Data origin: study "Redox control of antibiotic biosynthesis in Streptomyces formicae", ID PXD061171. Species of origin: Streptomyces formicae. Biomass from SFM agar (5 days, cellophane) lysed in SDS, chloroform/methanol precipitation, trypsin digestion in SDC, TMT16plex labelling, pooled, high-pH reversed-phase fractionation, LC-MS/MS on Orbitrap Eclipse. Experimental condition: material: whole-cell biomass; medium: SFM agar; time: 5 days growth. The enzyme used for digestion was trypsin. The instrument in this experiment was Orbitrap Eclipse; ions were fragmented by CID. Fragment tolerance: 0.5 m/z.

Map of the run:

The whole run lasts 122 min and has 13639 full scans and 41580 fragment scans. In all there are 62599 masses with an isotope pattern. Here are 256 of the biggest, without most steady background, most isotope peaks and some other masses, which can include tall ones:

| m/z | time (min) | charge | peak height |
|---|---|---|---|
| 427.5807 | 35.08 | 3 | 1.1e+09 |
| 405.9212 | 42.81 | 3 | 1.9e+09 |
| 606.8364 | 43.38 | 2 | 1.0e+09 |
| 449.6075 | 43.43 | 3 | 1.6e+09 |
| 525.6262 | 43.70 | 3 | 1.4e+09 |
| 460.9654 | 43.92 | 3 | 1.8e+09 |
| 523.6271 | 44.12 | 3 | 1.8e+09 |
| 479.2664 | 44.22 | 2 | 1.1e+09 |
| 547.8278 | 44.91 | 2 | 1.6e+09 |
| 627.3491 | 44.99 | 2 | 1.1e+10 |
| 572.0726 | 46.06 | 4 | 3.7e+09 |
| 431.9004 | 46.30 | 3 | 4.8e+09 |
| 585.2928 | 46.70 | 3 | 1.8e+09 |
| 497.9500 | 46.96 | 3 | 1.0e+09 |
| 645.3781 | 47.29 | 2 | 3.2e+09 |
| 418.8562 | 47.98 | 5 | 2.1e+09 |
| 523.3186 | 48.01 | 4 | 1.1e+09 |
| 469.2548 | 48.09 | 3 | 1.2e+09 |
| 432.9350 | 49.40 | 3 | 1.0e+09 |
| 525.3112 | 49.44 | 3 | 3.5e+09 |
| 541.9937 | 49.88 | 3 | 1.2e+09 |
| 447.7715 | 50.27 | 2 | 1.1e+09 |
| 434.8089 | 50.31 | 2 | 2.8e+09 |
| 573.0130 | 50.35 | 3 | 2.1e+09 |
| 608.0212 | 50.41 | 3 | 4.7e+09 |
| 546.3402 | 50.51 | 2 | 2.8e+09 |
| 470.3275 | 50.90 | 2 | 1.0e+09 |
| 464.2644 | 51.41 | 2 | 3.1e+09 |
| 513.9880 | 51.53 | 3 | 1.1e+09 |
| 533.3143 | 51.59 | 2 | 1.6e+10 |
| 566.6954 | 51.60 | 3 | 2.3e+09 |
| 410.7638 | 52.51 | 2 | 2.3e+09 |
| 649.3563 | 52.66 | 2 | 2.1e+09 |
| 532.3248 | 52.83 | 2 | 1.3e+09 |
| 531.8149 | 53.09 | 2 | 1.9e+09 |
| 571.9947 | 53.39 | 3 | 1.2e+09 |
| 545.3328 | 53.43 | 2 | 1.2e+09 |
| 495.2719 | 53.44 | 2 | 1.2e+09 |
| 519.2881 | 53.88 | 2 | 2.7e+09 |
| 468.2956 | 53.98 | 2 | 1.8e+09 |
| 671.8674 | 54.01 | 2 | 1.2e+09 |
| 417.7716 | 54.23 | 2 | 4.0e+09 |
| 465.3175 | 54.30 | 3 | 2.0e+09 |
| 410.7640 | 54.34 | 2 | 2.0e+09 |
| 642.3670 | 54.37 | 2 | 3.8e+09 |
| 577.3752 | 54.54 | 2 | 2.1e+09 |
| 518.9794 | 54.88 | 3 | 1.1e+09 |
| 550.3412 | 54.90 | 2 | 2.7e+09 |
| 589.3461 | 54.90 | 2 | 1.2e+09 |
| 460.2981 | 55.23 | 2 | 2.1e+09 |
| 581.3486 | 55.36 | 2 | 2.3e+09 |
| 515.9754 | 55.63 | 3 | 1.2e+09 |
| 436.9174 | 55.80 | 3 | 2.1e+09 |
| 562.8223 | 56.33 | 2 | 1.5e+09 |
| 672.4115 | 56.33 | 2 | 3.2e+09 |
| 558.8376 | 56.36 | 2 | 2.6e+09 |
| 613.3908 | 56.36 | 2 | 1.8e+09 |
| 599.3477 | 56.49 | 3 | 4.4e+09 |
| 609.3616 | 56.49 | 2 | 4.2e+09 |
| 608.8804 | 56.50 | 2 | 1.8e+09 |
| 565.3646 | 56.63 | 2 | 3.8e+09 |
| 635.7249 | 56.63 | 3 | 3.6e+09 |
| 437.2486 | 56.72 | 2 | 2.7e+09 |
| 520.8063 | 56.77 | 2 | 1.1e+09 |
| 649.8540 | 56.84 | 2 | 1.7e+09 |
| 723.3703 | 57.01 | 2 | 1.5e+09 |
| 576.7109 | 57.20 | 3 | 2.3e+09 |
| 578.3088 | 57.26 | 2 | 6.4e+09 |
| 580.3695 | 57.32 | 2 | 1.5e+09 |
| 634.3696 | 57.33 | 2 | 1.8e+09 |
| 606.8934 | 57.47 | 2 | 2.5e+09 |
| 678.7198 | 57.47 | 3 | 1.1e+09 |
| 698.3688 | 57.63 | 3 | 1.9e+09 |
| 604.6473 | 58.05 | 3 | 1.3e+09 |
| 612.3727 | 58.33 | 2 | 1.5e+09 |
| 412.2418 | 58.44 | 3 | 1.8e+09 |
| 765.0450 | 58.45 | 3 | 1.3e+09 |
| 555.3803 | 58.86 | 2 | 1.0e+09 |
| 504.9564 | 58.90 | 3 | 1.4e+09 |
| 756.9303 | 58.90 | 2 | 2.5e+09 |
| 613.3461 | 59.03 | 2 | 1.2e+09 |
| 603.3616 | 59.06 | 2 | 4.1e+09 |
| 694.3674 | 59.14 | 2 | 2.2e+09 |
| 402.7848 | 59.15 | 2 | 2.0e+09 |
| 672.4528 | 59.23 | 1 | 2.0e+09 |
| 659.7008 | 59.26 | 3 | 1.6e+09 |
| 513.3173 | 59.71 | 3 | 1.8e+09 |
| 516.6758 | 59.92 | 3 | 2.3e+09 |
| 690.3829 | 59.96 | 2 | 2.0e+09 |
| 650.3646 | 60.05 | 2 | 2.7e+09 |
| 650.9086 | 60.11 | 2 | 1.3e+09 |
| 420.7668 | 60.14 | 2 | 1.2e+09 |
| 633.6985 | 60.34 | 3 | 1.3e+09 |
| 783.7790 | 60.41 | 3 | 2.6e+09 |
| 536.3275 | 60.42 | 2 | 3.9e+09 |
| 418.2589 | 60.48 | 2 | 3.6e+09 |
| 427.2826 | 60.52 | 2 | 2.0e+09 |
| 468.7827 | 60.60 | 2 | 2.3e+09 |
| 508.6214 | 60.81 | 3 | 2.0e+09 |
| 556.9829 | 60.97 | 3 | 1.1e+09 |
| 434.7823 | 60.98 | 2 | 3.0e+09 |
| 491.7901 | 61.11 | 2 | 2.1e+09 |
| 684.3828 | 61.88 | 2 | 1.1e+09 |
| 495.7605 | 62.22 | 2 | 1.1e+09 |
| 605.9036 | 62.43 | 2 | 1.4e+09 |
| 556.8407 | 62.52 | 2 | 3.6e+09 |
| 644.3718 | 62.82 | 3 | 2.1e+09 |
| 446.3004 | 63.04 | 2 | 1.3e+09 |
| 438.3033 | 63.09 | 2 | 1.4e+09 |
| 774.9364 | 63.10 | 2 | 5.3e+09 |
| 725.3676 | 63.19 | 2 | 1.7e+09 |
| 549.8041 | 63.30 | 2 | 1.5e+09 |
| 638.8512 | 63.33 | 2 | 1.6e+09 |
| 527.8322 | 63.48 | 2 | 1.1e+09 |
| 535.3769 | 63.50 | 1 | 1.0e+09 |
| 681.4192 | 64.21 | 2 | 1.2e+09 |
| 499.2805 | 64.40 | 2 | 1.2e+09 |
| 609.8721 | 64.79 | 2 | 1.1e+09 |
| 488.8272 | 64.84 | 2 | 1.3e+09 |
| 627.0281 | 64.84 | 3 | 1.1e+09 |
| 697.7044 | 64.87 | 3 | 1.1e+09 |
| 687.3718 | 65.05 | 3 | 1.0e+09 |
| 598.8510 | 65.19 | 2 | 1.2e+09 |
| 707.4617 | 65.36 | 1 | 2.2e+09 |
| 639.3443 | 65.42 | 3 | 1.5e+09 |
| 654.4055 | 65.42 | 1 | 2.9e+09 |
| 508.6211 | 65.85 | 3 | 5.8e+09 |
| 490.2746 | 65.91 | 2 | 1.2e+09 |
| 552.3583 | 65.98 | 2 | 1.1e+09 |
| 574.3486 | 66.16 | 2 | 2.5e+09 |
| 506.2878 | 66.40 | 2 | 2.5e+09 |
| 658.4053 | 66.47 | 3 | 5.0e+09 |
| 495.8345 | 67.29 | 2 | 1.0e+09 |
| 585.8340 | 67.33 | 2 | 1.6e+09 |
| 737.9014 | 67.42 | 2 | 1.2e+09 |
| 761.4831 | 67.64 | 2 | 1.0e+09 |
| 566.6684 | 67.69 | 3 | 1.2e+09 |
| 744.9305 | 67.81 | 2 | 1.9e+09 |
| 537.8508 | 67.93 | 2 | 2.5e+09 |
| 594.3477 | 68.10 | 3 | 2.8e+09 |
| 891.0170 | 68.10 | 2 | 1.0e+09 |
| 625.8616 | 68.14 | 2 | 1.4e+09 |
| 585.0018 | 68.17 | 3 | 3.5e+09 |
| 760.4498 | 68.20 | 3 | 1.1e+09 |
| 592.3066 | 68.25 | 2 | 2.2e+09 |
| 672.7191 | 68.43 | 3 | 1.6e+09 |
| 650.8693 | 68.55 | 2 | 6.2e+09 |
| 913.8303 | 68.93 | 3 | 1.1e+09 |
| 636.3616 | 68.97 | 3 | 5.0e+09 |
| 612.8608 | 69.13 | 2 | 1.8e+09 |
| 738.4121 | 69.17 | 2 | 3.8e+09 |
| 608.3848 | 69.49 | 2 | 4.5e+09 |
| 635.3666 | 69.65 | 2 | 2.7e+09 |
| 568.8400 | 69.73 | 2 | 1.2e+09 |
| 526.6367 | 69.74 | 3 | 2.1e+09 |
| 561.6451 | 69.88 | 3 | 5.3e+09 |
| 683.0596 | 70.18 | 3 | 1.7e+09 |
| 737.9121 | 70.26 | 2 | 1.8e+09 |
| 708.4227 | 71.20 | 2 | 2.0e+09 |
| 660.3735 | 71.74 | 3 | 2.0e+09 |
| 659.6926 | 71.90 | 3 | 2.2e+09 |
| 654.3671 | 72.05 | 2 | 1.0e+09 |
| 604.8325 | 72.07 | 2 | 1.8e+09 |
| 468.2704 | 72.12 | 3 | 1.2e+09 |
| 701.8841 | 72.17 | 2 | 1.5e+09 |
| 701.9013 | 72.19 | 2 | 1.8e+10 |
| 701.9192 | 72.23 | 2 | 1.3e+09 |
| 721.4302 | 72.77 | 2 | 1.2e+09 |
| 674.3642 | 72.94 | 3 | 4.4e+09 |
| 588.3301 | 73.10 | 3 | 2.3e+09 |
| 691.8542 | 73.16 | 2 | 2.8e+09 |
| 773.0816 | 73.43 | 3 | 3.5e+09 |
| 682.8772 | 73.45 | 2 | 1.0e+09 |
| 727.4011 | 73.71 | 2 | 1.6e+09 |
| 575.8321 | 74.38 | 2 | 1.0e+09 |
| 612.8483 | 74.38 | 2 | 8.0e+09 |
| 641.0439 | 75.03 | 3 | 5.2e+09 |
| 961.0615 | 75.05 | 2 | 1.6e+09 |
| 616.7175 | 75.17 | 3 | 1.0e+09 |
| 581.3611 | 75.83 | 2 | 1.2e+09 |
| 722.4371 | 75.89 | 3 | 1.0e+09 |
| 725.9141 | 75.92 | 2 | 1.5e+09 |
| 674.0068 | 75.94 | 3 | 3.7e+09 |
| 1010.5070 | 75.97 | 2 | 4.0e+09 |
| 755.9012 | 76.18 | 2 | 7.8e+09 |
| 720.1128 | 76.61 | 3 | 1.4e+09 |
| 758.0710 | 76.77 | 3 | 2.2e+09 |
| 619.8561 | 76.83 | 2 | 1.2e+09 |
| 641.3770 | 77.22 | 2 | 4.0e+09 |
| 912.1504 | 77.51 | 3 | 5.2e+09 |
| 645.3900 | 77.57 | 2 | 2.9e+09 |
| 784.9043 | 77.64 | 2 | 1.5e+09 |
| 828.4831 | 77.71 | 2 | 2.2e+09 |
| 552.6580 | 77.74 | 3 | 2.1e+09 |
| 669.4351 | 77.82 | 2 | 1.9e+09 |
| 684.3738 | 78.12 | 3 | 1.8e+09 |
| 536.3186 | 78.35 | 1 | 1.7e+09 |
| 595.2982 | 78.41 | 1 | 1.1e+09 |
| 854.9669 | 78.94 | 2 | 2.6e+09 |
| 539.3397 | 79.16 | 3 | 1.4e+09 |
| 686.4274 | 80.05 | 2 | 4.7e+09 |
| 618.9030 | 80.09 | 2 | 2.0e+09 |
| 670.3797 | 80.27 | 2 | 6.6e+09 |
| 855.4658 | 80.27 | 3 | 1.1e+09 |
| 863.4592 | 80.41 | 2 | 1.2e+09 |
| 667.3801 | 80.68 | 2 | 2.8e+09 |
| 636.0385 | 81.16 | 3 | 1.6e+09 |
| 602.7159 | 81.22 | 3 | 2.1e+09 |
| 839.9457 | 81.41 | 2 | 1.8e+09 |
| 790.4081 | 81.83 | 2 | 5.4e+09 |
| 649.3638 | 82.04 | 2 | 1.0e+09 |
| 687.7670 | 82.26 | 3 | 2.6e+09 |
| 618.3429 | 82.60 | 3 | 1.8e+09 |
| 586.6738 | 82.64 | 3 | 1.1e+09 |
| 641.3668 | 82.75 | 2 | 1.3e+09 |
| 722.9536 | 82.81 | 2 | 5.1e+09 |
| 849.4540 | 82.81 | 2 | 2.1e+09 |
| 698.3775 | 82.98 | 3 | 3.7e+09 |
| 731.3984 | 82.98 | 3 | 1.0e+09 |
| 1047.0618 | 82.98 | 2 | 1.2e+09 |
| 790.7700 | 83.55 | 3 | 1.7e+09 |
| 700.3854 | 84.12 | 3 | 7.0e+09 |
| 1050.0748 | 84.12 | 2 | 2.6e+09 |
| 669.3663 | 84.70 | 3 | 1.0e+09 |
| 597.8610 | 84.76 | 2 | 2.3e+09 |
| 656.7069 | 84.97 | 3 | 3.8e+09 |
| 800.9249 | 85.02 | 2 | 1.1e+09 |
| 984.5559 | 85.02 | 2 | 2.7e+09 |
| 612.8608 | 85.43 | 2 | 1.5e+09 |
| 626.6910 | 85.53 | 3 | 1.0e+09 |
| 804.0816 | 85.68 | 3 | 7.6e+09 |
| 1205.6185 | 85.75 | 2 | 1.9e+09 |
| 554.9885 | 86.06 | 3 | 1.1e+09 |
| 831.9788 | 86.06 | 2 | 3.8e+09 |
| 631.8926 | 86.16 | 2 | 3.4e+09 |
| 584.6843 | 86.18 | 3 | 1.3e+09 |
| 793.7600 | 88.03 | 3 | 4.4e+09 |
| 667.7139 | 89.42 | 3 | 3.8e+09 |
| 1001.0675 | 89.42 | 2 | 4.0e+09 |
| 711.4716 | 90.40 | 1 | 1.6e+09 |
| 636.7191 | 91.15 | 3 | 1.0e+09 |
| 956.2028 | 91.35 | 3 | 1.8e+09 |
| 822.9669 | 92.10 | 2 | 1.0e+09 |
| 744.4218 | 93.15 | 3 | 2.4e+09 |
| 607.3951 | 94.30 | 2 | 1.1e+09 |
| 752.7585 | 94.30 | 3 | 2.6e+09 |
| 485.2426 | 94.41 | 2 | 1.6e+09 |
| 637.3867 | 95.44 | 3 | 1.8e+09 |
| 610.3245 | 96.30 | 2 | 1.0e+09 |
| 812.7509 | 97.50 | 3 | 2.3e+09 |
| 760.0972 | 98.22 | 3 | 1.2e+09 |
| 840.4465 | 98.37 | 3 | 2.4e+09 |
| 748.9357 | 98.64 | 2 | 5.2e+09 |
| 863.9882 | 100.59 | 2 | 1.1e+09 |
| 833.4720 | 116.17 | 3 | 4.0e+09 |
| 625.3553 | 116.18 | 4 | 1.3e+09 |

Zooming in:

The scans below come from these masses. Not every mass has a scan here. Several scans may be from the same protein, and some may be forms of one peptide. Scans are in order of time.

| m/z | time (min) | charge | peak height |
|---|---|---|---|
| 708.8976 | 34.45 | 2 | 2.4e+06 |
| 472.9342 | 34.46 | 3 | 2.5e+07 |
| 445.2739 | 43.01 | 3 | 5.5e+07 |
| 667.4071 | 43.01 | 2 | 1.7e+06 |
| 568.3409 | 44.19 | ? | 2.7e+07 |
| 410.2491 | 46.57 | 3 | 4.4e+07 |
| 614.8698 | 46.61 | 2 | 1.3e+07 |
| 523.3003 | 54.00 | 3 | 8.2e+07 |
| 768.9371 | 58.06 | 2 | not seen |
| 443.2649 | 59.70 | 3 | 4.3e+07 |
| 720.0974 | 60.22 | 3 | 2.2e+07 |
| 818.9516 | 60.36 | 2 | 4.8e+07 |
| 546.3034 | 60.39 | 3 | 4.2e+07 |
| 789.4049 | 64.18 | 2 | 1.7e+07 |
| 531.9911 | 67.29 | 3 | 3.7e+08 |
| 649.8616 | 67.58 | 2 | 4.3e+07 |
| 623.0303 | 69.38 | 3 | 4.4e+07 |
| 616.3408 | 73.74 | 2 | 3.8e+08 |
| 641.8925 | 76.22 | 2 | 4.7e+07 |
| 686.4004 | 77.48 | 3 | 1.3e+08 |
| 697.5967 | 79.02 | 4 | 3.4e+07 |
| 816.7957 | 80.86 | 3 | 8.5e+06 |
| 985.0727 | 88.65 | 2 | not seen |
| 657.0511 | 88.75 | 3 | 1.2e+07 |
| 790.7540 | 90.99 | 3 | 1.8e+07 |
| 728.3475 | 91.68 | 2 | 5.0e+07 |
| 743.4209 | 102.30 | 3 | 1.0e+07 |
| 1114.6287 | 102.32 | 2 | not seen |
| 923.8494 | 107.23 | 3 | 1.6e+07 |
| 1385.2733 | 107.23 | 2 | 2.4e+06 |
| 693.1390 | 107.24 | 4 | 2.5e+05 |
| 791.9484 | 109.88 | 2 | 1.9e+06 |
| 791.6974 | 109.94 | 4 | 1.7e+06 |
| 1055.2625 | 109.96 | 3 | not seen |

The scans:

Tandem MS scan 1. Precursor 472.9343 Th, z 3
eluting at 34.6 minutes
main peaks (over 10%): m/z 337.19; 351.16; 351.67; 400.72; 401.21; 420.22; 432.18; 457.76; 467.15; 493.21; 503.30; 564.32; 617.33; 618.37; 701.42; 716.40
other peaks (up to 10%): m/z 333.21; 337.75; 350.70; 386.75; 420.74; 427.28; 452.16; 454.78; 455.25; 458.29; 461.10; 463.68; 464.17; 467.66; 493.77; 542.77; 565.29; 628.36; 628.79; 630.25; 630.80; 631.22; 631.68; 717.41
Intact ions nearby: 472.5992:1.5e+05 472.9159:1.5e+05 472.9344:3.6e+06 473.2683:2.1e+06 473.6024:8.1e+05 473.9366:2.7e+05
Peak annotations:
mz,ion
351.16,b4++
617.33,y6
400.72,b5++
716.40,y7
457.76,b6++
564.32,b3
467.15,parent-H2O+++
493.21,b7++
618.37,y6 isotope
503.30,y5
701.42,b4
432.18,y4
717.41,y7 isotope
427.28,y8++
333.21,y3
542.77,b8++
565.29,b3 isotope
Top candidate: [TMTpro]-TTGHVNAVTGR
Assignment confidence: 99%
Next best: none in contention

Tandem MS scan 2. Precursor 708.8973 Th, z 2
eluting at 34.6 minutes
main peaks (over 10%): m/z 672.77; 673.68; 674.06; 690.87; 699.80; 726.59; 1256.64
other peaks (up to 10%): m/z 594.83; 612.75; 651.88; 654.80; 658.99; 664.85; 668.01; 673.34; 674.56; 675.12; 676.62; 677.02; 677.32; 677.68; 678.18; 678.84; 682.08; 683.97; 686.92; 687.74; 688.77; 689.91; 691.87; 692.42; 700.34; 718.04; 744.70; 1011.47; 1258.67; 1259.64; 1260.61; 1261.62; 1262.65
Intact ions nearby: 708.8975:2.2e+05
Peak annotations:
mz,ion
699.80,parent-H2O++
1011.47,y10
673.34,a4
Top candidate: [TMTpro]-TTGHVNAVTGR
Assignment confidence: 60%
Next best: other (40%)

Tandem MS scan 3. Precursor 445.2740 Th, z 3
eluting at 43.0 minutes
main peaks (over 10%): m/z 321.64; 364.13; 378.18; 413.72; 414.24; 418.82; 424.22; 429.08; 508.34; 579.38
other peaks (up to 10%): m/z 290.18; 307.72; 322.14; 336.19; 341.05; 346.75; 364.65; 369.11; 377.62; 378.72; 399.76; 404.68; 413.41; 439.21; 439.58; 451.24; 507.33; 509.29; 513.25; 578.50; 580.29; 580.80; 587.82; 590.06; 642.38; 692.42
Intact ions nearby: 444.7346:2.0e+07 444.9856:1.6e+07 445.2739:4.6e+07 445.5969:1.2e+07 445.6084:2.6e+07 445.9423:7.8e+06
Peak annotations:
mz,ion
413.72,b5++
378.18,b4++
508.34,y2
579.38,y3
321.64,b3++
642.38,b3
509.29,y2 isotope
580.29,y3 isotope
451.24,y1
692.42,y4
346.75,y4++
Top candidate: [TMTpro]-HAEIAGK[TMTpro]
Assignment confidence: 99%
Next best: none in contention

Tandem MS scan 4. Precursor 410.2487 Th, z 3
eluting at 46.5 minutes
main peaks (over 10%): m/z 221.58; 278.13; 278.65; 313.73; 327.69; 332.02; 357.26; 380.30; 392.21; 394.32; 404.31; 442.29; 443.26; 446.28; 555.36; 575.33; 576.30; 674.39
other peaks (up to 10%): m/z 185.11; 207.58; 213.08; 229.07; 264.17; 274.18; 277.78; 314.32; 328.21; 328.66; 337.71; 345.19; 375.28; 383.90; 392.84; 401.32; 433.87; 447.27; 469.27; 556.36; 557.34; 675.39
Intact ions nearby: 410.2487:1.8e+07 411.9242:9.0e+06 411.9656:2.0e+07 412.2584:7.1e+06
Peak annotations:
mz,ion
575.33,y5
442.29,b1
278.13,b2++
327.69,b3++
392.21,b4++
674.39,y6
404.31,parent-H2O+++
446.28,y4
555.36,b2
576.30,y5 isotope
394.32,y7++
221.58,b1++
443.26,b1 isotope
675.39,y6 isotope
345.19,y3
557.34,y5-H2O
447.27,y4 isotope
556.36,b2 isotope
337.71,y6++
274.18,y2
Top candidate: [TMTpro]-HLVETAVR
Assignment confidence: 99%
Next best: none in contention

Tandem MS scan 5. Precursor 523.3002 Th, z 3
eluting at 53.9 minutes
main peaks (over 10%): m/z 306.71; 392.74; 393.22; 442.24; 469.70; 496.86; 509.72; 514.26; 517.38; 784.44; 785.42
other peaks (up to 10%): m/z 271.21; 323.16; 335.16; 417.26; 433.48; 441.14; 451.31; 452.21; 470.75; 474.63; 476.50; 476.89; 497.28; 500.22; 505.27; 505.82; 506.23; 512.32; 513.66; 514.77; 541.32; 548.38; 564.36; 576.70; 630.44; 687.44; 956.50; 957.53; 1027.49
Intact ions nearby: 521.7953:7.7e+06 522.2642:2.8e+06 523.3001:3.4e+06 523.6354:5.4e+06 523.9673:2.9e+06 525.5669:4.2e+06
Peak annotations:
mz,ion
392.74,y8++ or b5++
784.44,y8 or b5
514.26,y11++
442.24,b1
306.71,b3++ or y6-H2O++
469.70,b7++ or y10-H2O++
505.27,y11-H2O++
956.50,y10
541.32,b2
687.44,y7
630.44,y6
500.22,y5-NH3
957.53,y10 isotope
1027.49,y11
Top candidate: [TMTpro]-HVAGDPGLTAGLR
Assignment confidence: 99%
Next best: none in contention

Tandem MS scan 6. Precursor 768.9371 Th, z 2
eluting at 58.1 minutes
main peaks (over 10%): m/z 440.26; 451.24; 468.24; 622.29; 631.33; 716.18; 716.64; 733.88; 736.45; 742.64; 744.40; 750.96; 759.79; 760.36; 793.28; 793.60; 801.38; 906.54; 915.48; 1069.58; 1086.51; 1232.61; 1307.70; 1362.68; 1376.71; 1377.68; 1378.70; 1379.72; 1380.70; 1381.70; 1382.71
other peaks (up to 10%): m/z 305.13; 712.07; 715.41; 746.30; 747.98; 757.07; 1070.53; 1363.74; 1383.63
Peak annotations:
mz,ion
1069.58,y7
744.40,b3
631.33,b2
468.24,b1
793.60,y5
906.54,y6
759.79,parent-H2O++
622.29,y3
915.48,b5
736.45,y4
451.24,y1
440.26,a1
1086.51,b7
801.38,b4
1070.53,y7 isotope
Top candidate: [TMTpro]-YYIGNGNK[TMTpro]
Assignment confidence: 99%
Next best: none in contention

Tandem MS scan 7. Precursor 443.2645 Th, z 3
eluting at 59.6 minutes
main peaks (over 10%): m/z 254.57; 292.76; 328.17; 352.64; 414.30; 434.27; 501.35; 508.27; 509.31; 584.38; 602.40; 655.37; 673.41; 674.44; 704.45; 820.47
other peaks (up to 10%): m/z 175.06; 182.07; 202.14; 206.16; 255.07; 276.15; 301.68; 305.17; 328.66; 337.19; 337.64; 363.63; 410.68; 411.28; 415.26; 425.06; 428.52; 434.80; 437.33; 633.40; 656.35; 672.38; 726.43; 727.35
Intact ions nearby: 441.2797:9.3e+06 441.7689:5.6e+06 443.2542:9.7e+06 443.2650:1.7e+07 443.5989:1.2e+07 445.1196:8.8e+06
Peak annotations:
mz,ion
508.27,y4
328.17,y5++
673.41,b4
254.57,y4++
655.37,y5
509.31,y4 isotope
602.40,b3
501.35,b2
584.38,b3-H2O
820.47,b5
674.44,b4 isotope
414.30,y7++
437.33,parent-H2O+++
337.19,b4++
411.28,y3
656.35,y5 isotope
726.43,y6
410.68,b5++
363.63,y6++
206.16,y3++
727.35,y6 isotope
175.06,y1
Top candidate: [TMTpro]-PVTAFPHVR
Assignment confidence: 99%
Next best: none in contention

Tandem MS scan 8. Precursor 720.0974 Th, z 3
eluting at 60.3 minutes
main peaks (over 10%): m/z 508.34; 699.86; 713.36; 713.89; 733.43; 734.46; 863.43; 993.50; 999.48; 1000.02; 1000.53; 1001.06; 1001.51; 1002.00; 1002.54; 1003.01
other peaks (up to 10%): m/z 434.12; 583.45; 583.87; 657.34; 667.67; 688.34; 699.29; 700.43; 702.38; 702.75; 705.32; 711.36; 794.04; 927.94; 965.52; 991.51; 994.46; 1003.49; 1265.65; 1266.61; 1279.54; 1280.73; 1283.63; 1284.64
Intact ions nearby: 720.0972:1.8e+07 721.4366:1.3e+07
Peak annotations:
mz,ion
733.43,y4 or b5
713.36,y7++ or b8++
993.50,b7
508.34,y2
863.43,y11++
657.34,y6++
434.12,b1
994.46,b7 isotope
583.45,y5++
Top candidate: [TMTpro]-EANGGIFK[TMTpro]PQGK[TMTpro]
Assignment confidence: 99%
Next best: none in contention

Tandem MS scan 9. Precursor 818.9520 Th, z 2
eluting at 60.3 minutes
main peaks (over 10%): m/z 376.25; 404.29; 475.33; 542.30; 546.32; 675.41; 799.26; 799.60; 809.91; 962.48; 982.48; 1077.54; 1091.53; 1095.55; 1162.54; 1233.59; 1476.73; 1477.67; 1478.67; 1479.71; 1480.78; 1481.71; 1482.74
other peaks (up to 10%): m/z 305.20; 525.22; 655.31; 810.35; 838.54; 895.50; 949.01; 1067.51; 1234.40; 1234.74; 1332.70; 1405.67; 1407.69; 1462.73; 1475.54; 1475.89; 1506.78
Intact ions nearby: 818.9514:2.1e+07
Peak annotations:
mz,ion
1233.59,y12
962.48,y9
404.29,b1
1162.54,y11
675.41,b4
1095.55,b8
542.30,y5
1077.54,b8-H2O
1091.53,y10
475.33,b2
809.91,parent-H2O++
376.25,a1
546.32,b3
799.26,y8
982.48,b7
1462.73,b12
838.54,b5
525.22,y5-NH3
1234.40,y12 isotope
655.31,y6
1067.51,a8
895.50,b6
Top candidate: [TMTpro]-VAAEYGSLPQAAR
Assignment confidence: 99%
Next best: none in contention

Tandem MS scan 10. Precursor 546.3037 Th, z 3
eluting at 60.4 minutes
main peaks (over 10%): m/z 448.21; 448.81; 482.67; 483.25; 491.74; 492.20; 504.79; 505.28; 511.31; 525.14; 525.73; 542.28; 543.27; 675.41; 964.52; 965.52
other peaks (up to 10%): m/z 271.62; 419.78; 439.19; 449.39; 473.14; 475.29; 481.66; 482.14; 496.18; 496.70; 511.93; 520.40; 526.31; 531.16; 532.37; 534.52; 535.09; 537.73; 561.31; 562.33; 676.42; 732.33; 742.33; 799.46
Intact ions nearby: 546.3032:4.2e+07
The same neutral mass as scan 9, at another charge and at about the same time. Recurring here: scan 9's b2, b4, y5 and y8.
Peak annotations:
mz,ion
542.28,y5
482.67,b7-H2O++
964.52,b7-H2O
448.21,b6++
675.41,b4
492.20,b7++
543.27,y5 isotope
525.14,y5-NH3
419.78,b5++
537.73,y10-NH3++ or y10-H2O++
676.42,b4 isotope
271.62,y5++
475.29,b2
481.66,y9++
742.33,y7
799.46,y8
Top candidate: [TMTpro]-VAAEYGSLPQAAR
Assignment confidence: 90%
Next best: none in contention

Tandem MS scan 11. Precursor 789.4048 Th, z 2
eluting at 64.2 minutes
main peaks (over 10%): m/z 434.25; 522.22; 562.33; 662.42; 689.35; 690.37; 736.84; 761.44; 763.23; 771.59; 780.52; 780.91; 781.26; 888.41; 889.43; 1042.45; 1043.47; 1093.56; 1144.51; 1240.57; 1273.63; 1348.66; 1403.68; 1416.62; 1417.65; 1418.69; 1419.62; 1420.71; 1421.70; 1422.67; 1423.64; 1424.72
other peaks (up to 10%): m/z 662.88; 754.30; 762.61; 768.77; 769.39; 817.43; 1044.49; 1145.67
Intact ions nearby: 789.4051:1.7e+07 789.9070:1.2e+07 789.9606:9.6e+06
Peak annotations:
mz,ion
1144.51,y9
780.52,parent-H2O++
434.25,b1
1093.56,b7
1240.57,b8
889.43,b5
1403.68,b9
690.37,b3
689.35,y5
761.44,b4
888.41,y7
562.33,b2
662.42,a3
762.61,b4 isotope
817.43,y6
1145.67,y9 isotope
Top candidate: [TMTpro]-EQQAQGFFYR
Assignment confidence: 99%
Next best: none in contention

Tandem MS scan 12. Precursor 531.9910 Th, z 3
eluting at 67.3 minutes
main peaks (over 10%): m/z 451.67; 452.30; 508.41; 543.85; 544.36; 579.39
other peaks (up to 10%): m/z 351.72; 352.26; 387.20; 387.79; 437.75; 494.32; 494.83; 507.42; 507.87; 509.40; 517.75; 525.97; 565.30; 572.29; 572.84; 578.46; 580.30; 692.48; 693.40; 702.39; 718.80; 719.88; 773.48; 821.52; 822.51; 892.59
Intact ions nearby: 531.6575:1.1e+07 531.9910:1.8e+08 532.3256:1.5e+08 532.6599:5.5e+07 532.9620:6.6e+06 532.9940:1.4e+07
Relative to scan 3, the neutral mass is about 260.15 Da heavier. The peaks in common include scan 3's y3 and y4. Moved by the same mass, divided by the ion's charge: that scan's b3++ to 451.67 (b5++ here), b5++ to 543.85 (b7++ here).
Peak annotations:
mz,ion
508.41,y2 or b6++
451.67,b5++
579.39,y3
543.85,b7++
692.48,y4
387.20,b4++
351.72,b3++
580.30,y3 isotope
572.29,b8++
821.52,y5
702.39,b3
437.75,y6-H2O++
565.30,b2
693.40,y4 isotope
892.59,y6
773.48,b4
822.51,y5 isotope
Top candidate: [TMTpro]-IFHAEIAGK[TMTpro]
Assignment confidence: 99%
Next best: none in contention

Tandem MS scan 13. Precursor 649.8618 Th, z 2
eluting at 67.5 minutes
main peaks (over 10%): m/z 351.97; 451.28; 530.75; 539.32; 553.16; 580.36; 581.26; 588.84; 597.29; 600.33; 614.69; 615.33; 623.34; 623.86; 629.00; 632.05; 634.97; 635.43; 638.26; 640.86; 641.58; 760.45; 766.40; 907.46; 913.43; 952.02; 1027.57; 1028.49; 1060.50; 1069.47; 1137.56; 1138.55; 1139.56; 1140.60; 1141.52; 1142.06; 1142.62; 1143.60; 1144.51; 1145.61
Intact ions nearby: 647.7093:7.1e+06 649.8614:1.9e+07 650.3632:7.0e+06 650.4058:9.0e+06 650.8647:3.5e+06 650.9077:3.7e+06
Peak annotations:
mz,ion
1027.57,b6
640.86,parent-H2O++
638.26,b3
907.46,y7
539.32,b2
766.40,b4
1028.49,b6 isotope
913.43,b5
760.45,y6
Top candidate: [TMTpro]-SFVQFNPR
Assignment confidence: 90%
Next best: none in contention

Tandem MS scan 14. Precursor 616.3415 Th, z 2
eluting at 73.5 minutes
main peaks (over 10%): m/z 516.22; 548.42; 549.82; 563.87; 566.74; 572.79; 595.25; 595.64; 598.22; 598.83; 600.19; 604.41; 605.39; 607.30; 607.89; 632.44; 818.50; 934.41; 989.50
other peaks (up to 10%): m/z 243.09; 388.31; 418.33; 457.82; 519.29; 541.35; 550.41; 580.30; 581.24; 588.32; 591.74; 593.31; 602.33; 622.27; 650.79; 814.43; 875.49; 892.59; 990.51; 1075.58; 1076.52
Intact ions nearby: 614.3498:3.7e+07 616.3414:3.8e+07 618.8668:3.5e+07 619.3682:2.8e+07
Peak annotations:
mz,ion
607.30,parent-H2O++
563.87,b7++
989.50,b6
818.50,b4
632.44,b3
600.19,y5
604.41,a3
875.49,b5
814.43,y7
243.09,y2
418.33,b1
990.51,b6 isotope
519.29,b2
Top candidate: [TMTpro]-LTIWGNHS
Assignment confidence: 99%
Next best: none in contention

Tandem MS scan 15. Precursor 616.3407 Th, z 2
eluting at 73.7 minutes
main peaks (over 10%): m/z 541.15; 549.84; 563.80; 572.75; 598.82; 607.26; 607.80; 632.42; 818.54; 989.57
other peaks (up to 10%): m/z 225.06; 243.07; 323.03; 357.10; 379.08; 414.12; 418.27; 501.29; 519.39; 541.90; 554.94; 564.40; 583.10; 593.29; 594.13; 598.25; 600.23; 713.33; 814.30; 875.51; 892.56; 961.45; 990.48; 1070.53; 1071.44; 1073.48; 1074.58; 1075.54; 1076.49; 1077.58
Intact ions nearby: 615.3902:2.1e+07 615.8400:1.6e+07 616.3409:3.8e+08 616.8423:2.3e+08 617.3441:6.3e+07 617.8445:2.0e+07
The same precursor as scan 14 and at about the same time. Shared peaks include scan 14's b3, b4, b5, b6, b7++, y2, y5 and y7.
Peak annotations:
mz,ion
607.80,parent-H2O++
563.80,b7++
989.57,b6
818.54,b4
632.42,b3
600.23,y5
875.51,b5
243.07,y2
990.48,b6 isotope
414.12,y4
519.39,b2
418.27,b1
225.06,y2-H2O
814.30,y7
501.29,b2-H2O
357.10,y3
713.33,y6
Top candidate: [TMTpro]-LTIWGNHS
Assignment confidence: 99%
Next best: none in contention

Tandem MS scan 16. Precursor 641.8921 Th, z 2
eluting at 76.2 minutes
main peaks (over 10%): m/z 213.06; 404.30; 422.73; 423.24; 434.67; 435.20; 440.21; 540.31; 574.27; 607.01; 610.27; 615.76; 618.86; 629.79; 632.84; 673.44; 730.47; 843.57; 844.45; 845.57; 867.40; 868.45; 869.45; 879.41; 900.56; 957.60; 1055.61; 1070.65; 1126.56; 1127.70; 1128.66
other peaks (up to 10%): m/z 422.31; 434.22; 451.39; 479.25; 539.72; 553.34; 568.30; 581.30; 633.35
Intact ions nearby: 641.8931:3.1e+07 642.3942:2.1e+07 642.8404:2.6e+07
Peak annotations:
mz,ion
1127.70,b10
632.84,parent-H2O++
1070.65,b9
843.57,b6
957.60,b8
673.44,b4
213.06,y2
610.27,y7
730.47,b5
900.56,b7
440.21,y5
404.30,b1
844.45,b6 isotope
879.41,y10
1128.66,b10 isotope
574.27,b3
553.34,y6
Top candidate: [TMTpro]-VAVVGLGGLGH
Assignment confidence: 99%
Next best: none in contention

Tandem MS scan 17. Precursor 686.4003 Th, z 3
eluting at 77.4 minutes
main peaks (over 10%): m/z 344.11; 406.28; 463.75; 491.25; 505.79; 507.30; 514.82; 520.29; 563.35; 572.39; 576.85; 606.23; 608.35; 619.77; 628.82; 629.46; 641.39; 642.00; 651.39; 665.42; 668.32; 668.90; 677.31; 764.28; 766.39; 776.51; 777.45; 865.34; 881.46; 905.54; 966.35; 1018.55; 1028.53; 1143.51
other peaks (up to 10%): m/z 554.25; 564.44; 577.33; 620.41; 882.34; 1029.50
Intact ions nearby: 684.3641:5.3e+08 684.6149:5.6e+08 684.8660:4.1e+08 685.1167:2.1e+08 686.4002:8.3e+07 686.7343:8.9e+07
Peak annotations:
mz,ion
641.39,b9++
776.51,y4
520.29,b7++
463.75,b6++
576.85,b8++
777.45,y4 isotope
905.54,y5
1018.55,y6
Top candidate: [TMTpro]-QGELGHLLEPDLK[TMTpro]
Assignment confidence: 99%
Next best: none in contention

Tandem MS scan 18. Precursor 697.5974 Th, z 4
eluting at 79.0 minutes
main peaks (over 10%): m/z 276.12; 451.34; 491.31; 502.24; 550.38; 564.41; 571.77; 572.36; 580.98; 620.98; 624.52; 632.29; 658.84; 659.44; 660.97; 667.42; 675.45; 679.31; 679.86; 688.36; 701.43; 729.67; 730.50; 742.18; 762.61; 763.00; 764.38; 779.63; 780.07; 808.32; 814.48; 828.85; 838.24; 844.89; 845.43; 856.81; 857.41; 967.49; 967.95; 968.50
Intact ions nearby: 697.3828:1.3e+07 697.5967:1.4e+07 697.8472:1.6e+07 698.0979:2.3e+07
Peak annotations:
mz,ion
550.38,y9++
844.89,b12++
571.77,y14+++
658.84,y16+++
675.45,b15+++
502.24,y4
838.24,b19+++
451.34,y7++
764.38,y6
491.31,b2
856.81,y14++
763.00,b17+++
814.48,b5
701.43,b4
276.12,y2
808.32,y13++
Top candidate: [TMTpro]-ADPLLFNPHTYDPTHFDPETR
Assignment confidence: 99%
Next best: none in contention

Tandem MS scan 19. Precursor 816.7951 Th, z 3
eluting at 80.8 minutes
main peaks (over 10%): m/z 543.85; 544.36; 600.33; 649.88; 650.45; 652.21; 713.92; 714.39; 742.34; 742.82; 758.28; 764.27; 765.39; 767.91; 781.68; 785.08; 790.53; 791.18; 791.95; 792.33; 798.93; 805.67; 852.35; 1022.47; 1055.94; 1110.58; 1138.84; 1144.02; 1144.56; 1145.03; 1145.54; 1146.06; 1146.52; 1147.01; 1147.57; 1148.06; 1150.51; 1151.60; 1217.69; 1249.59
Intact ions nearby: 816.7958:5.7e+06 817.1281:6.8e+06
Peak annotations:
mz,ion
1022.47,y9
543.85,b4++
713.92,b7++
649.88,b6++
600.33,b5++
1150.51,y10
852.35,y7
798.93,b9++
742.82,b8++
652.21,y5
1249.59,y11
1151.60,y10 isotope
Top candidate: [TMTpro]-GK[TMTpro]YEIVQGLSINEFSR
Assignment confidence: 99%
Next best: none in contention

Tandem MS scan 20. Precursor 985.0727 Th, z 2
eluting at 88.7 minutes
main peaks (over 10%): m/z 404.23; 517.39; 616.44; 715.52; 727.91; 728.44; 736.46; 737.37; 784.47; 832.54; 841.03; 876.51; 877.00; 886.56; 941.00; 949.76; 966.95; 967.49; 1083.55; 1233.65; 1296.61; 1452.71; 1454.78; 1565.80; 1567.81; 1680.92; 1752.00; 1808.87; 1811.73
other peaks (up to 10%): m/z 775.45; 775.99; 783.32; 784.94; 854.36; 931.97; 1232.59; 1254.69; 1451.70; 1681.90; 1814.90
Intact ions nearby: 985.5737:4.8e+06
Peak annotations:
mz,ion
886.56,b6
1565.80,y16
1452.71,y15
1680.92,b14
1083.55,y11
1567.81,b13
616.44,b3
404.23,b1
715.52,b4
517.39,b2
1752.00,b15
1454.78,b12
1254.69,y13
1681.90,b14 isotope
783.32,y8-H2O
Top candidate: [TMTpro]-VLVVGNPANTNALIAQA
Assignment confidence: 99%
Next best: none in contention

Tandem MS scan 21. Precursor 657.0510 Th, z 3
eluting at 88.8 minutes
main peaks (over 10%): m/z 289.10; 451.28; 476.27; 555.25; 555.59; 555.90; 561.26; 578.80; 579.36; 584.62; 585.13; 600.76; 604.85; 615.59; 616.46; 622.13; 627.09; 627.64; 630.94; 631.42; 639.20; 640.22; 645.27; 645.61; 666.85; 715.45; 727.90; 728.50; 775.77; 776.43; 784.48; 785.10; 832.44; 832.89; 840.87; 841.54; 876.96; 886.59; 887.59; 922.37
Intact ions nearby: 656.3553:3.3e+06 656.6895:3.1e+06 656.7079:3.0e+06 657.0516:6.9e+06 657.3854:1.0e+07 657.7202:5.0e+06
The same neutral mass as scan 20, at another charge and at about the same time. The peaks in common include that scan's b3, b4 and b6.
Peak annotations:
mz,ion
585.13,b9++
876.96,b15++
886.59,b6
784.48,b13++ or y8-NH3
616.46,b3
727.90,b12++
840.87,b14++
289.10,y3
715.45,b4
887.59,b6 isotope
Top candidate: [TMTpro]-VLVVGNPANTNALIAQA
Assignment confidence: 90%
Next best: none in contention

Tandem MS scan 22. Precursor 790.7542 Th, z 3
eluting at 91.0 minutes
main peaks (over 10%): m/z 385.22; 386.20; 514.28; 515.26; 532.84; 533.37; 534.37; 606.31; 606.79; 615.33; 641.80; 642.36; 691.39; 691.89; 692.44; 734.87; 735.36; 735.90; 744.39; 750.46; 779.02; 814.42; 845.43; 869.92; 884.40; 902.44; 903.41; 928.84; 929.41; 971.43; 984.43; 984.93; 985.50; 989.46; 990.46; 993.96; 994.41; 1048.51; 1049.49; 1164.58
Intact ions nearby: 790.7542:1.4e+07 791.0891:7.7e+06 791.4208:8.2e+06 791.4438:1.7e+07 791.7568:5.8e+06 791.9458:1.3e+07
Peak annotations:
mz,ion
385.22,y3
735.36,b11++
691.39,b10++
929.41,b15++
641.80,b9++
902.44,y8
514.28,y4
989.46,y9
884.40,y8-H2O
615.33,y5
990.46,y9 isotope
993.96,b16++
845.43,y7
814.42,b13++
386.20,y3 isotope
744.39,y6
Top candidate: [TMTpro]-YPVTAVEFAVSGTETEPLR
Assignment confidence: 90%
Next best: none in contention

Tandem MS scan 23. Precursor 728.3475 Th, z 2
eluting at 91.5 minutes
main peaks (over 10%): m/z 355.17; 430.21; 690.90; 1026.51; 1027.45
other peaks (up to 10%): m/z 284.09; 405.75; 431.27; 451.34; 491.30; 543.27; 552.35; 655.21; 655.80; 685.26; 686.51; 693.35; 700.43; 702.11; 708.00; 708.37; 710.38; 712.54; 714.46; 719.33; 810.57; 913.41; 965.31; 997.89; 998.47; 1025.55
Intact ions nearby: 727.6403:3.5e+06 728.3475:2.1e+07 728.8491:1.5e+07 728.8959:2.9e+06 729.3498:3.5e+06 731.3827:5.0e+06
Peak annotations:
mz,ion
1026.51,b5
430.21,y5
1027.45,b5 isotope
431.27,y5 isotope
719.33,parent-H2O++
913.41,b4
491.30,b1
Top candidate: [TMTpro]-WC[Carbamidomethyl]FDIPGEAG
Assignment confidence: 75%
Next best: other (25%)

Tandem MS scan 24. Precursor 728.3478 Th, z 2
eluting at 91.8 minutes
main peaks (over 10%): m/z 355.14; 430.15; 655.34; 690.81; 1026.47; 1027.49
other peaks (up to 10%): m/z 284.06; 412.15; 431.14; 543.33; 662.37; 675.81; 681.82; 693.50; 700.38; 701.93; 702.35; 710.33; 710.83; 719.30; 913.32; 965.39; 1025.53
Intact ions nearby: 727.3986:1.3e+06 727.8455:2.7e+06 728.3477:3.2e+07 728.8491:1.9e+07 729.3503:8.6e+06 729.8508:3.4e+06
Peak annotations:
mz,ion
1026.47,b5
430.15,y5
1027.49,b5 isotope
431.14,y5 isotope
412.15,y5-H2O
Top candidate: [TMTpro]-WC[Carbamidomethyl]FDIPGEAG
Assignment confidence: 85%
Next best: other (15%)

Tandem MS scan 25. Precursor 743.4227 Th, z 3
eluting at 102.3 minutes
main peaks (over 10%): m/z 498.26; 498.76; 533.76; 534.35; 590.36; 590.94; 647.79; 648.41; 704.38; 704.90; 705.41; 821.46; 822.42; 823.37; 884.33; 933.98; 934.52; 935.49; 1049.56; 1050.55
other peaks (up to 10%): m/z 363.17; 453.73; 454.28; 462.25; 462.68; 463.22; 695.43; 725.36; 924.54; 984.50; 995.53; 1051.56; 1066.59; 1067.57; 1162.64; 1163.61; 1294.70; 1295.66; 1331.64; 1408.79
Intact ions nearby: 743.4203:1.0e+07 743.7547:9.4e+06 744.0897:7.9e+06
Peak annotations:
mz,ion
821.46,y7
533.76,b7++
704.90,b10++
590.36,b8++
498.26,b6++
1049.56,y9
1050.55,y9 isotope
647.79,b9++
934.52,y8
935.49,y8 isotope
884.33,b13++
933.98,b14++
462.25,y4
363.17,y3
462.68,b5++
695.43,b10-H2O++
1066.59,b7
924.54,b5
1162.64,y10
995.53,b6
1067.57,b7 isotope
1294.70,b9
725.36,y13-H2O++
984.50,b15++
Top candidate: [TMTpro]-ILETYAALDIPYVVTSR
Assignment confidence: 99%
Next best: none in contention

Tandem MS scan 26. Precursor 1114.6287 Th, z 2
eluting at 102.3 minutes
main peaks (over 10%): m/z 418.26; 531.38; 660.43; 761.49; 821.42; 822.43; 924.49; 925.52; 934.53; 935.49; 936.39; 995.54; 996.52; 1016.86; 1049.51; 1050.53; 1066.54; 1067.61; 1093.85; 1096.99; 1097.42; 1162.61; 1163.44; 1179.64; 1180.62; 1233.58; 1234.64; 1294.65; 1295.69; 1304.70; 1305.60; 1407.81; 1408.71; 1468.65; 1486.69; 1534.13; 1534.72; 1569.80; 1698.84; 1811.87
The same neutral mass as scan 25, at another charge and at about the same time. Recurring here: that scan's b5, b6, b7, b9, y7, y8, y9 and y10.
Peak annotations:
mz,ion
934.53,y8
1294.65,b9
821.42,y7
822.43,y7 isotope
1066.54,b7
1304.70,y12
995.54,b6
1407.81,b10
996.52,b6 isotope
418.26,b1
761.49,b4
1486.69,b11-H2O
1233.58,y11
1162.61,y10
924.49,b5
531.38,b2
1179.64,b8
660.43,b3
1049.51,y9
Top candidate: [TMTpro]-ILETYAALDIPYVVTSR
Assignment confidence: 99%
Next best: none in contention

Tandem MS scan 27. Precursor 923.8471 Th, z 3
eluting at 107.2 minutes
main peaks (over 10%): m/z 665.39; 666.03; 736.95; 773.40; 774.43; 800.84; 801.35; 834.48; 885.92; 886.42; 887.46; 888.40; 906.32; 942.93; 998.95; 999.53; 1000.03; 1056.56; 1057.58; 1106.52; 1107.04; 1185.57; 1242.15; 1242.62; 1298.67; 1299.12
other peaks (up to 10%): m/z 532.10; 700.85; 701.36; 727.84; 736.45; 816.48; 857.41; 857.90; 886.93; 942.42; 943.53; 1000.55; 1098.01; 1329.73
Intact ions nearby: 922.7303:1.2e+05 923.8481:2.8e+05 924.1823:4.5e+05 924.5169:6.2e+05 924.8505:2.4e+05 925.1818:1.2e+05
Peak annotations:
mz,ion
834.48,y16++
886.42,y8
999.53,y9
773.40,y7
942.93,b15++
801.35,b12++
1056.56,y10
1242.15,b21++
1298.67,y12
1185.57,b20++
774.43,y7 isotope
998.95,b16++
885.92,b14++
857.90,b13++
736.45,b11++
1329.73,b9
Top candidate: [TMTpro]-LALQEQDQVAAELGLLDADALLR
Assignment confidence: 90%
Next best: none in contention

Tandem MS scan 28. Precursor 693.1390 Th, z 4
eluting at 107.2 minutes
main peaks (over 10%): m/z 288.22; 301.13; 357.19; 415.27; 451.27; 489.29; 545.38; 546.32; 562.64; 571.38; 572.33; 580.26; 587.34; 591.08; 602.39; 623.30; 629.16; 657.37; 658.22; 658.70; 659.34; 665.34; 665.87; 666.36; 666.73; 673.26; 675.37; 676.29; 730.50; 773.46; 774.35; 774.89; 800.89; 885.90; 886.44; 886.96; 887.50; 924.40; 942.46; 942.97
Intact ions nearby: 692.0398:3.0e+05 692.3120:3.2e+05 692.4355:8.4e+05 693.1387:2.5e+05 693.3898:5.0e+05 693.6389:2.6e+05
The same neutral mass as scan 27, at another charge and at about the same time. The peaks in common include that scan's b12++, b14++, b15++, y7 and y8.
Peak annotations:
mz,ion
773.46,y7
665.34,b9++
886.44,y8
658.22,y6
885.90,b14++
774.35,y7 isotope
602.39,b3
587.34,y5
942.97,b15++
489.29,b2
800.89,b12++
730.50,b4
288.22,y2
Top candidate: [TMTpro]-LALQEQDQVAAELGLLDADALLR
Assignment confidence: 90%
Next best: none in contention

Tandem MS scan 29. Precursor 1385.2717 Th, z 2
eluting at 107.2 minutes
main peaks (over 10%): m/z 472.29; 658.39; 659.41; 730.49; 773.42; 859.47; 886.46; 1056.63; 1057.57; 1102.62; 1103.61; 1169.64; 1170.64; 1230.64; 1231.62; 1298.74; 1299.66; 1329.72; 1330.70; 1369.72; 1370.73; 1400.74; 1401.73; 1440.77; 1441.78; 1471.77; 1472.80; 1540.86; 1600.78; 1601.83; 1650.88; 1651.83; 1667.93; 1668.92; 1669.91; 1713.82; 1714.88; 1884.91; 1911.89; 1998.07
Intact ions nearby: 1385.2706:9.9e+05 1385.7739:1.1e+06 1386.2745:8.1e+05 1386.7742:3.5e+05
Same neutral mass as scan 28, at another charge and at about the same time. Shared peaks include that scan's b4, y6, y7 and y8.
Peak annotations:
mz,ion
1329.72,b9
1102.62,b7
1330.70,b9 isotope
1440.77,y14
1103.61,b7 isotope
658.39,y6
1056.63,y10
1230.64,b8
1369.72,y13
1370.73,y13 isotope
1600.78,b12
1169.64,y11
1667.93,y16
1231.62,b8 isotope
1298.74,y12
472.29,y4
1471.77,b11
1400.74,b10
1651.83,y16-NH3 isotope
659.41,y6 isotope
1713.82,b13
730.49,b4
859.47,b5
773.42,y7
886.46,y8
1650.88,y16-NH3
Top candidate: [TMTpro]-LALQEQDQVAAELGLLDADALLR
Assignment confidence: 99%
Next best: none in contention

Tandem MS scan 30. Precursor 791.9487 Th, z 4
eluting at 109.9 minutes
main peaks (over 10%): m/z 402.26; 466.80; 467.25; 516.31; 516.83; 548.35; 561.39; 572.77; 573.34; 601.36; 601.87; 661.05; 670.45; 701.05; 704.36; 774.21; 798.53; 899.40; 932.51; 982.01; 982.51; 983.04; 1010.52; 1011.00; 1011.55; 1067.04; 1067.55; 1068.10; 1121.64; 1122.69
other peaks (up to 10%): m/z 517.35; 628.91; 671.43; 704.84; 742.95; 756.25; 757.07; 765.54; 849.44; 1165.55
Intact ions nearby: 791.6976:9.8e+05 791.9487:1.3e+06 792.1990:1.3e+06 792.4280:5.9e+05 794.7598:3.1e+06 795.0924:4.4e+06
Peak annotations:
mz,ion
1011.00,y19++
516.31,b8++
982.51,y18++
601.36,b10++
573.34,y5
466.80,b7++
670.45,y6
402.26,b6++
1067.55,y20++
1121.64,y10
1122.69,y10 isotope
798.53,y7
932.51,b7
561.39,y10++
704.36,b5
671.43,y6 isotope
742.95,b13++
Top candidate: [TMTpro]-AVASAVEVLGPDAVADC[Carbamidomethyl]LPLLQPLALTR isolated at M+1
Assignment confidence: 90%
Next best: none in contention

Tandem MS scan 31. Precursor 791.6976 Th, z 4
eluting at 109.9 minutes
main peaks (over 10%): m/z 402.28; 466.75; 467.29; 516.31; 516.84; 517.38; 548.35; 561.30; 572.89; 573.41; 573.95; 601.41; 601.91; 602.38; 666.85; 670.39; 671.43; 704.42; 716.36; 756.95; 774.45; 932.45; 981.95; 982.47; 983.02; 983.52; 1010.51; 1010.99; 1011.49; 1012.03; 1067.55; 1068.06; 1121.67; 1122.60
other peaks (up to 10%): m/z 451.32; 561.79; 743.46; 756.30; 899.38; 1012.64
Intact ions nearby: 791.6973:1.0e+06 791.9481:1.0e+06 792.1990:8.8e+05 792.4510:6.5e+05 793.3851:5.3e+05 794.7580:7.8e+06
Peak annotations:
mz,ion
1010.99,y19++
982.47,y18++
573.41,y5
670.39,y6
704.42,b5
1121.67,y10
1067.55,y20++
561.30,y10++
932.45,b7
Top candidate: [TMTpro]-AVASAVEVLGPDAVADC[Carbamidomethyl]LPLLQPLALTR
Assignment confidence: 90%
Next best: none in contention

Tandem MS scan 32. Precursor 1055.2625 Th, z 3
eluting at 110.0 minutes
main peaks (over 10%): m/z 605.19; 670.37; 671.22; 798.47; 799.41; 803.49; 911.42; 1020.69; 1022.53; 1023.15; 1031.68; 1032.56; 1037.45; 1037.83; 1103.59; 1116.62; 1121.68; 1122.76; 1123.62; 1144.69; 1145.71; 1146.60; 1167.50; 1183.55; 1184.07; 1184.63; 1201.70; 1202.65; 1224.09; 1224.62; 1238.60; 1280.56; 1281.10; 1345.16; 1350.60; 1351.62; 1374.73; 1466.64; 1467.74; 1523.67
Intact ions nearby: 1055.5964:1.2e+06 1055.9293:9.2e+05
Peak annotations:
mz,ion
1144.69,b9
1121.68,y10
670.37,y6
1184.07,b21++
1145.71,b9 isotope
798.47,y7
1201.70,b10
1022.53,b18++
1116.62,y21++
1031.68,b8
671.22,y6 isotope
1032.56,b8 isotope
803.49,b6
1103.59,y10-H2O
1345.16,y26++
1202.65,b10 isotope
911.42,y8
1238.60,b22-H2O++
Top candidate: [TMTpro]-AVASAVEVLGPDAVADC[Carbamidomethyl]LPLLQPLALTR
Assignment confidence: 90%
Next best: none in contention

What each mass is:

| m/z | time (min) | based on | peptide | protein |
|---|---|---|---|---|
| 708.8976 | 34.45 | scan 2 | [TMTpro]-TTGHVNAVTGR (uncertain) | rsgA, if the peptide is right |
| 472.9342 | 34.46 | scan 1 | [TMTpro]-TTGHVNAVTGR | rsgA |
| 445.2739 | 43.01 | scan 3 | [TMTpro]-HAEIAGK[TMTpro] | mdh |
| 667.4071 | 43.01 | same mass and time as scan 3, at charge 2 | [TMTpro]-HAEIAGK[TMTpro] | mdh |
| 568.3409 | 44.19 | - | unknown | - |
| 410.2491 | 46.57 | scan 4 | [TMTpro]-HLVETAVR | glnD |
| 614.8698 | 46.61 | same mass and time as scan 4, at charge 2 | [TMTpro]-HLVETAVR | glnD |
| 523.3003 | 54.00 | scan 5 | [TMTpro]-HVAGDPGLTAGLR | glnD |
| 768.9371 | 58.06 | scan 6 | [TMTpro]-YYIGNGNK[TMTpro] | Acyl-CoA dehydrogenase (A0A291QN75) |
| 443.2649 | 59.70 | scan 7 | [TMTpro]-PVTAFPHVR | Acyl-CoA dehydrogenase (A0A291QN75) |
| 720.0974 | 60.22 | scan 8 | [TMTpro]-EANGGIFK[TMTpro]PQGK[TMTpro] | mdh |
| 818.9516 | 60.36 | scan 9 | [TMTpro]-VAAEYGSLPQAAR | glnD |
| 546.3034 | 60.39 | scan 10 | [TMTpro]-VAAEYGSLPQAAR | glnD |
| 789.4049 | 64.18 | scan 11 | [TMTpro]-EQQAQGFFYR | Putative CONSERVED INTEGRAL MEMBRANE PROTEIN (A0A291QFI4) |
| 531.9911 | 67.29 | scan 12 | [TMTpro]-IFHAEIAGK[TMTpro] | mdh |
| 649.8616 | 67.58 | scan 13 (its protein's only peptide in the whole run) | [TMTpro]-SFVQFNPR | Putative large secreted protein (A0A291QH96) (rests on one peptide) |
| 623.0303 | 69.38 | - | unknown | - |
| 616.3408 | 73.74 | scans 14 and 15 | [TMTpro]-LTIWGNHS | mdh |
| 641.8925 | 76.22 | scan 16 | [TMTpro]-VAVVGLGGLGH | alcohol dehydrogenase (NADP(+)) (A0ABY3WEG4) |
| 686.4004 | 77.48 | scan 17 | [TMTpro]-QGELGHLLEPDLK[TMTpro] | glnD |
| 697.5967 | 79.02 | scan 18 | [TMTpro]-ADPLLFNPHTYDPTHFDPETR | Acyl-CoA dehydrogenase (A0A291QN75) |
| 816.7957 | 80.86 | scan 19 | [TMTpro]-GK[TMTpro]YEIVQGLSINEFSR | mdh |
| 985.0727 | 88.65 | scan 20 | [TMTpro]-VLVVGNPANTNALIAQA | mdh |
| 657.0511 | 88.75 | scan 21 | [TMTpro]-VLVVGNPANTNALIAQA | mdh |
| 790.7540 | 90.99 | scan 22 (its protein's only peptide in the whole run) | [TMTpro]-YPVTAVEFAVSGTETEPLR | Phosphoserine phosphatase (A0A291Q4M7) (rests on one peptide) |
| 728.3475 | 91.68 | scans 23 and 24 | [TMTpro]-WC[Carbamidomethyl]FDIPGEAG | Adenosine deaminase (A0A291QHB6) |
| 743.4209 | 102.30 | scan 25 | [TMTpro]-ILETYAALDIPYVVTSR | rsgA |
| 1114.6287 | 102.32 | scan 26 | [TMTpro]-ILETYAALDIPYVVTSR | rsgA |
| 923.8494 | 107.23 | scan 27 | [TMTpro]-LALQEQDQVAAELGLLDADALLR | glnD |
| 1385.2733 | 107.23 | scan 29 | [TMTpro]-LALQEQDQVAAELGLLDADALLR | glnD |
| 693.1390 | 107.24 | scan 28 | [TMTpro]-LALQEQDQVAAELGLLDADALLR | glnD |
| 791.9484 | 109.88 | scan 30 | [TMTpro]-AVASAVEVLGPDAVADC[Carbamidomethyl]LPLLQPLALTR isolated at M+1 | Putative CONSERVED INTEGRAL MEMBRANE PROTEIN (A0A291QFI4) |
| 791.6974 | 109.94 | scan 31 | [TMTpro]-AVASAVEVLGPDAVADC[Carbamidomethyl]LPLLQPLALTR | Putative CONSERVED INTEGRAL MEMBRANE PROTEIN (A0A291QFI4) |
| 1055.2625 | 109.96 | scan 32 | [TMTpro]-AVASAVEVLGPDAVADC[Carbamidomethyl]LPLLQPLALTR | Putative CONSERVED INTEGRAL MEMBRANE PROTEIN (A0A291QFI4) |

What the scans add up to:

- Scans 1, 25 and 26: 2 peptides of Small ribosomal subunit biogenesis GTPase RsgA (rsgA, A0A291QFY2). These scans cover residues 168-184 and 230-240 of its 336 residues. Scan 2 may belong here too.
- Scans 3, 8, 12, 14, 15, 19, 20 and 21: 6 peptides of Malate dehydrogenase (mdh, A0A291QDZ5). These scans cover residues 104-115, 127-143, 182-189, 196-204 and 291-306 of its 329 residues.
- Scans 4, 5, 9, 10, 17, 27, 28 and 29: 5 peptides of Bifunctional uridylyltransferase/uridylyl-removing enzyme (glnD, A0A291QGY9). These scans cover residues 144-156, 185-197, 250-272, 446-453 and 691-703 of its 827 residues.
- Scans 6, 7 and 18: 3 peptides of Acyl-CoA dehydrogenase (KY5_7969, A0A291QN75). These scans cover residues 2-22, 172-179 and 288-296 of its 574 residues.
- Scans 11, 30, 31 and 32: 2 peptides of Putative CONSERVED INTEGRAL MEMBRANE PROTEIN (KY5_5300c, A0A291QFI4). These scans cover residues 330-339 and 488-515 of its 925 residues.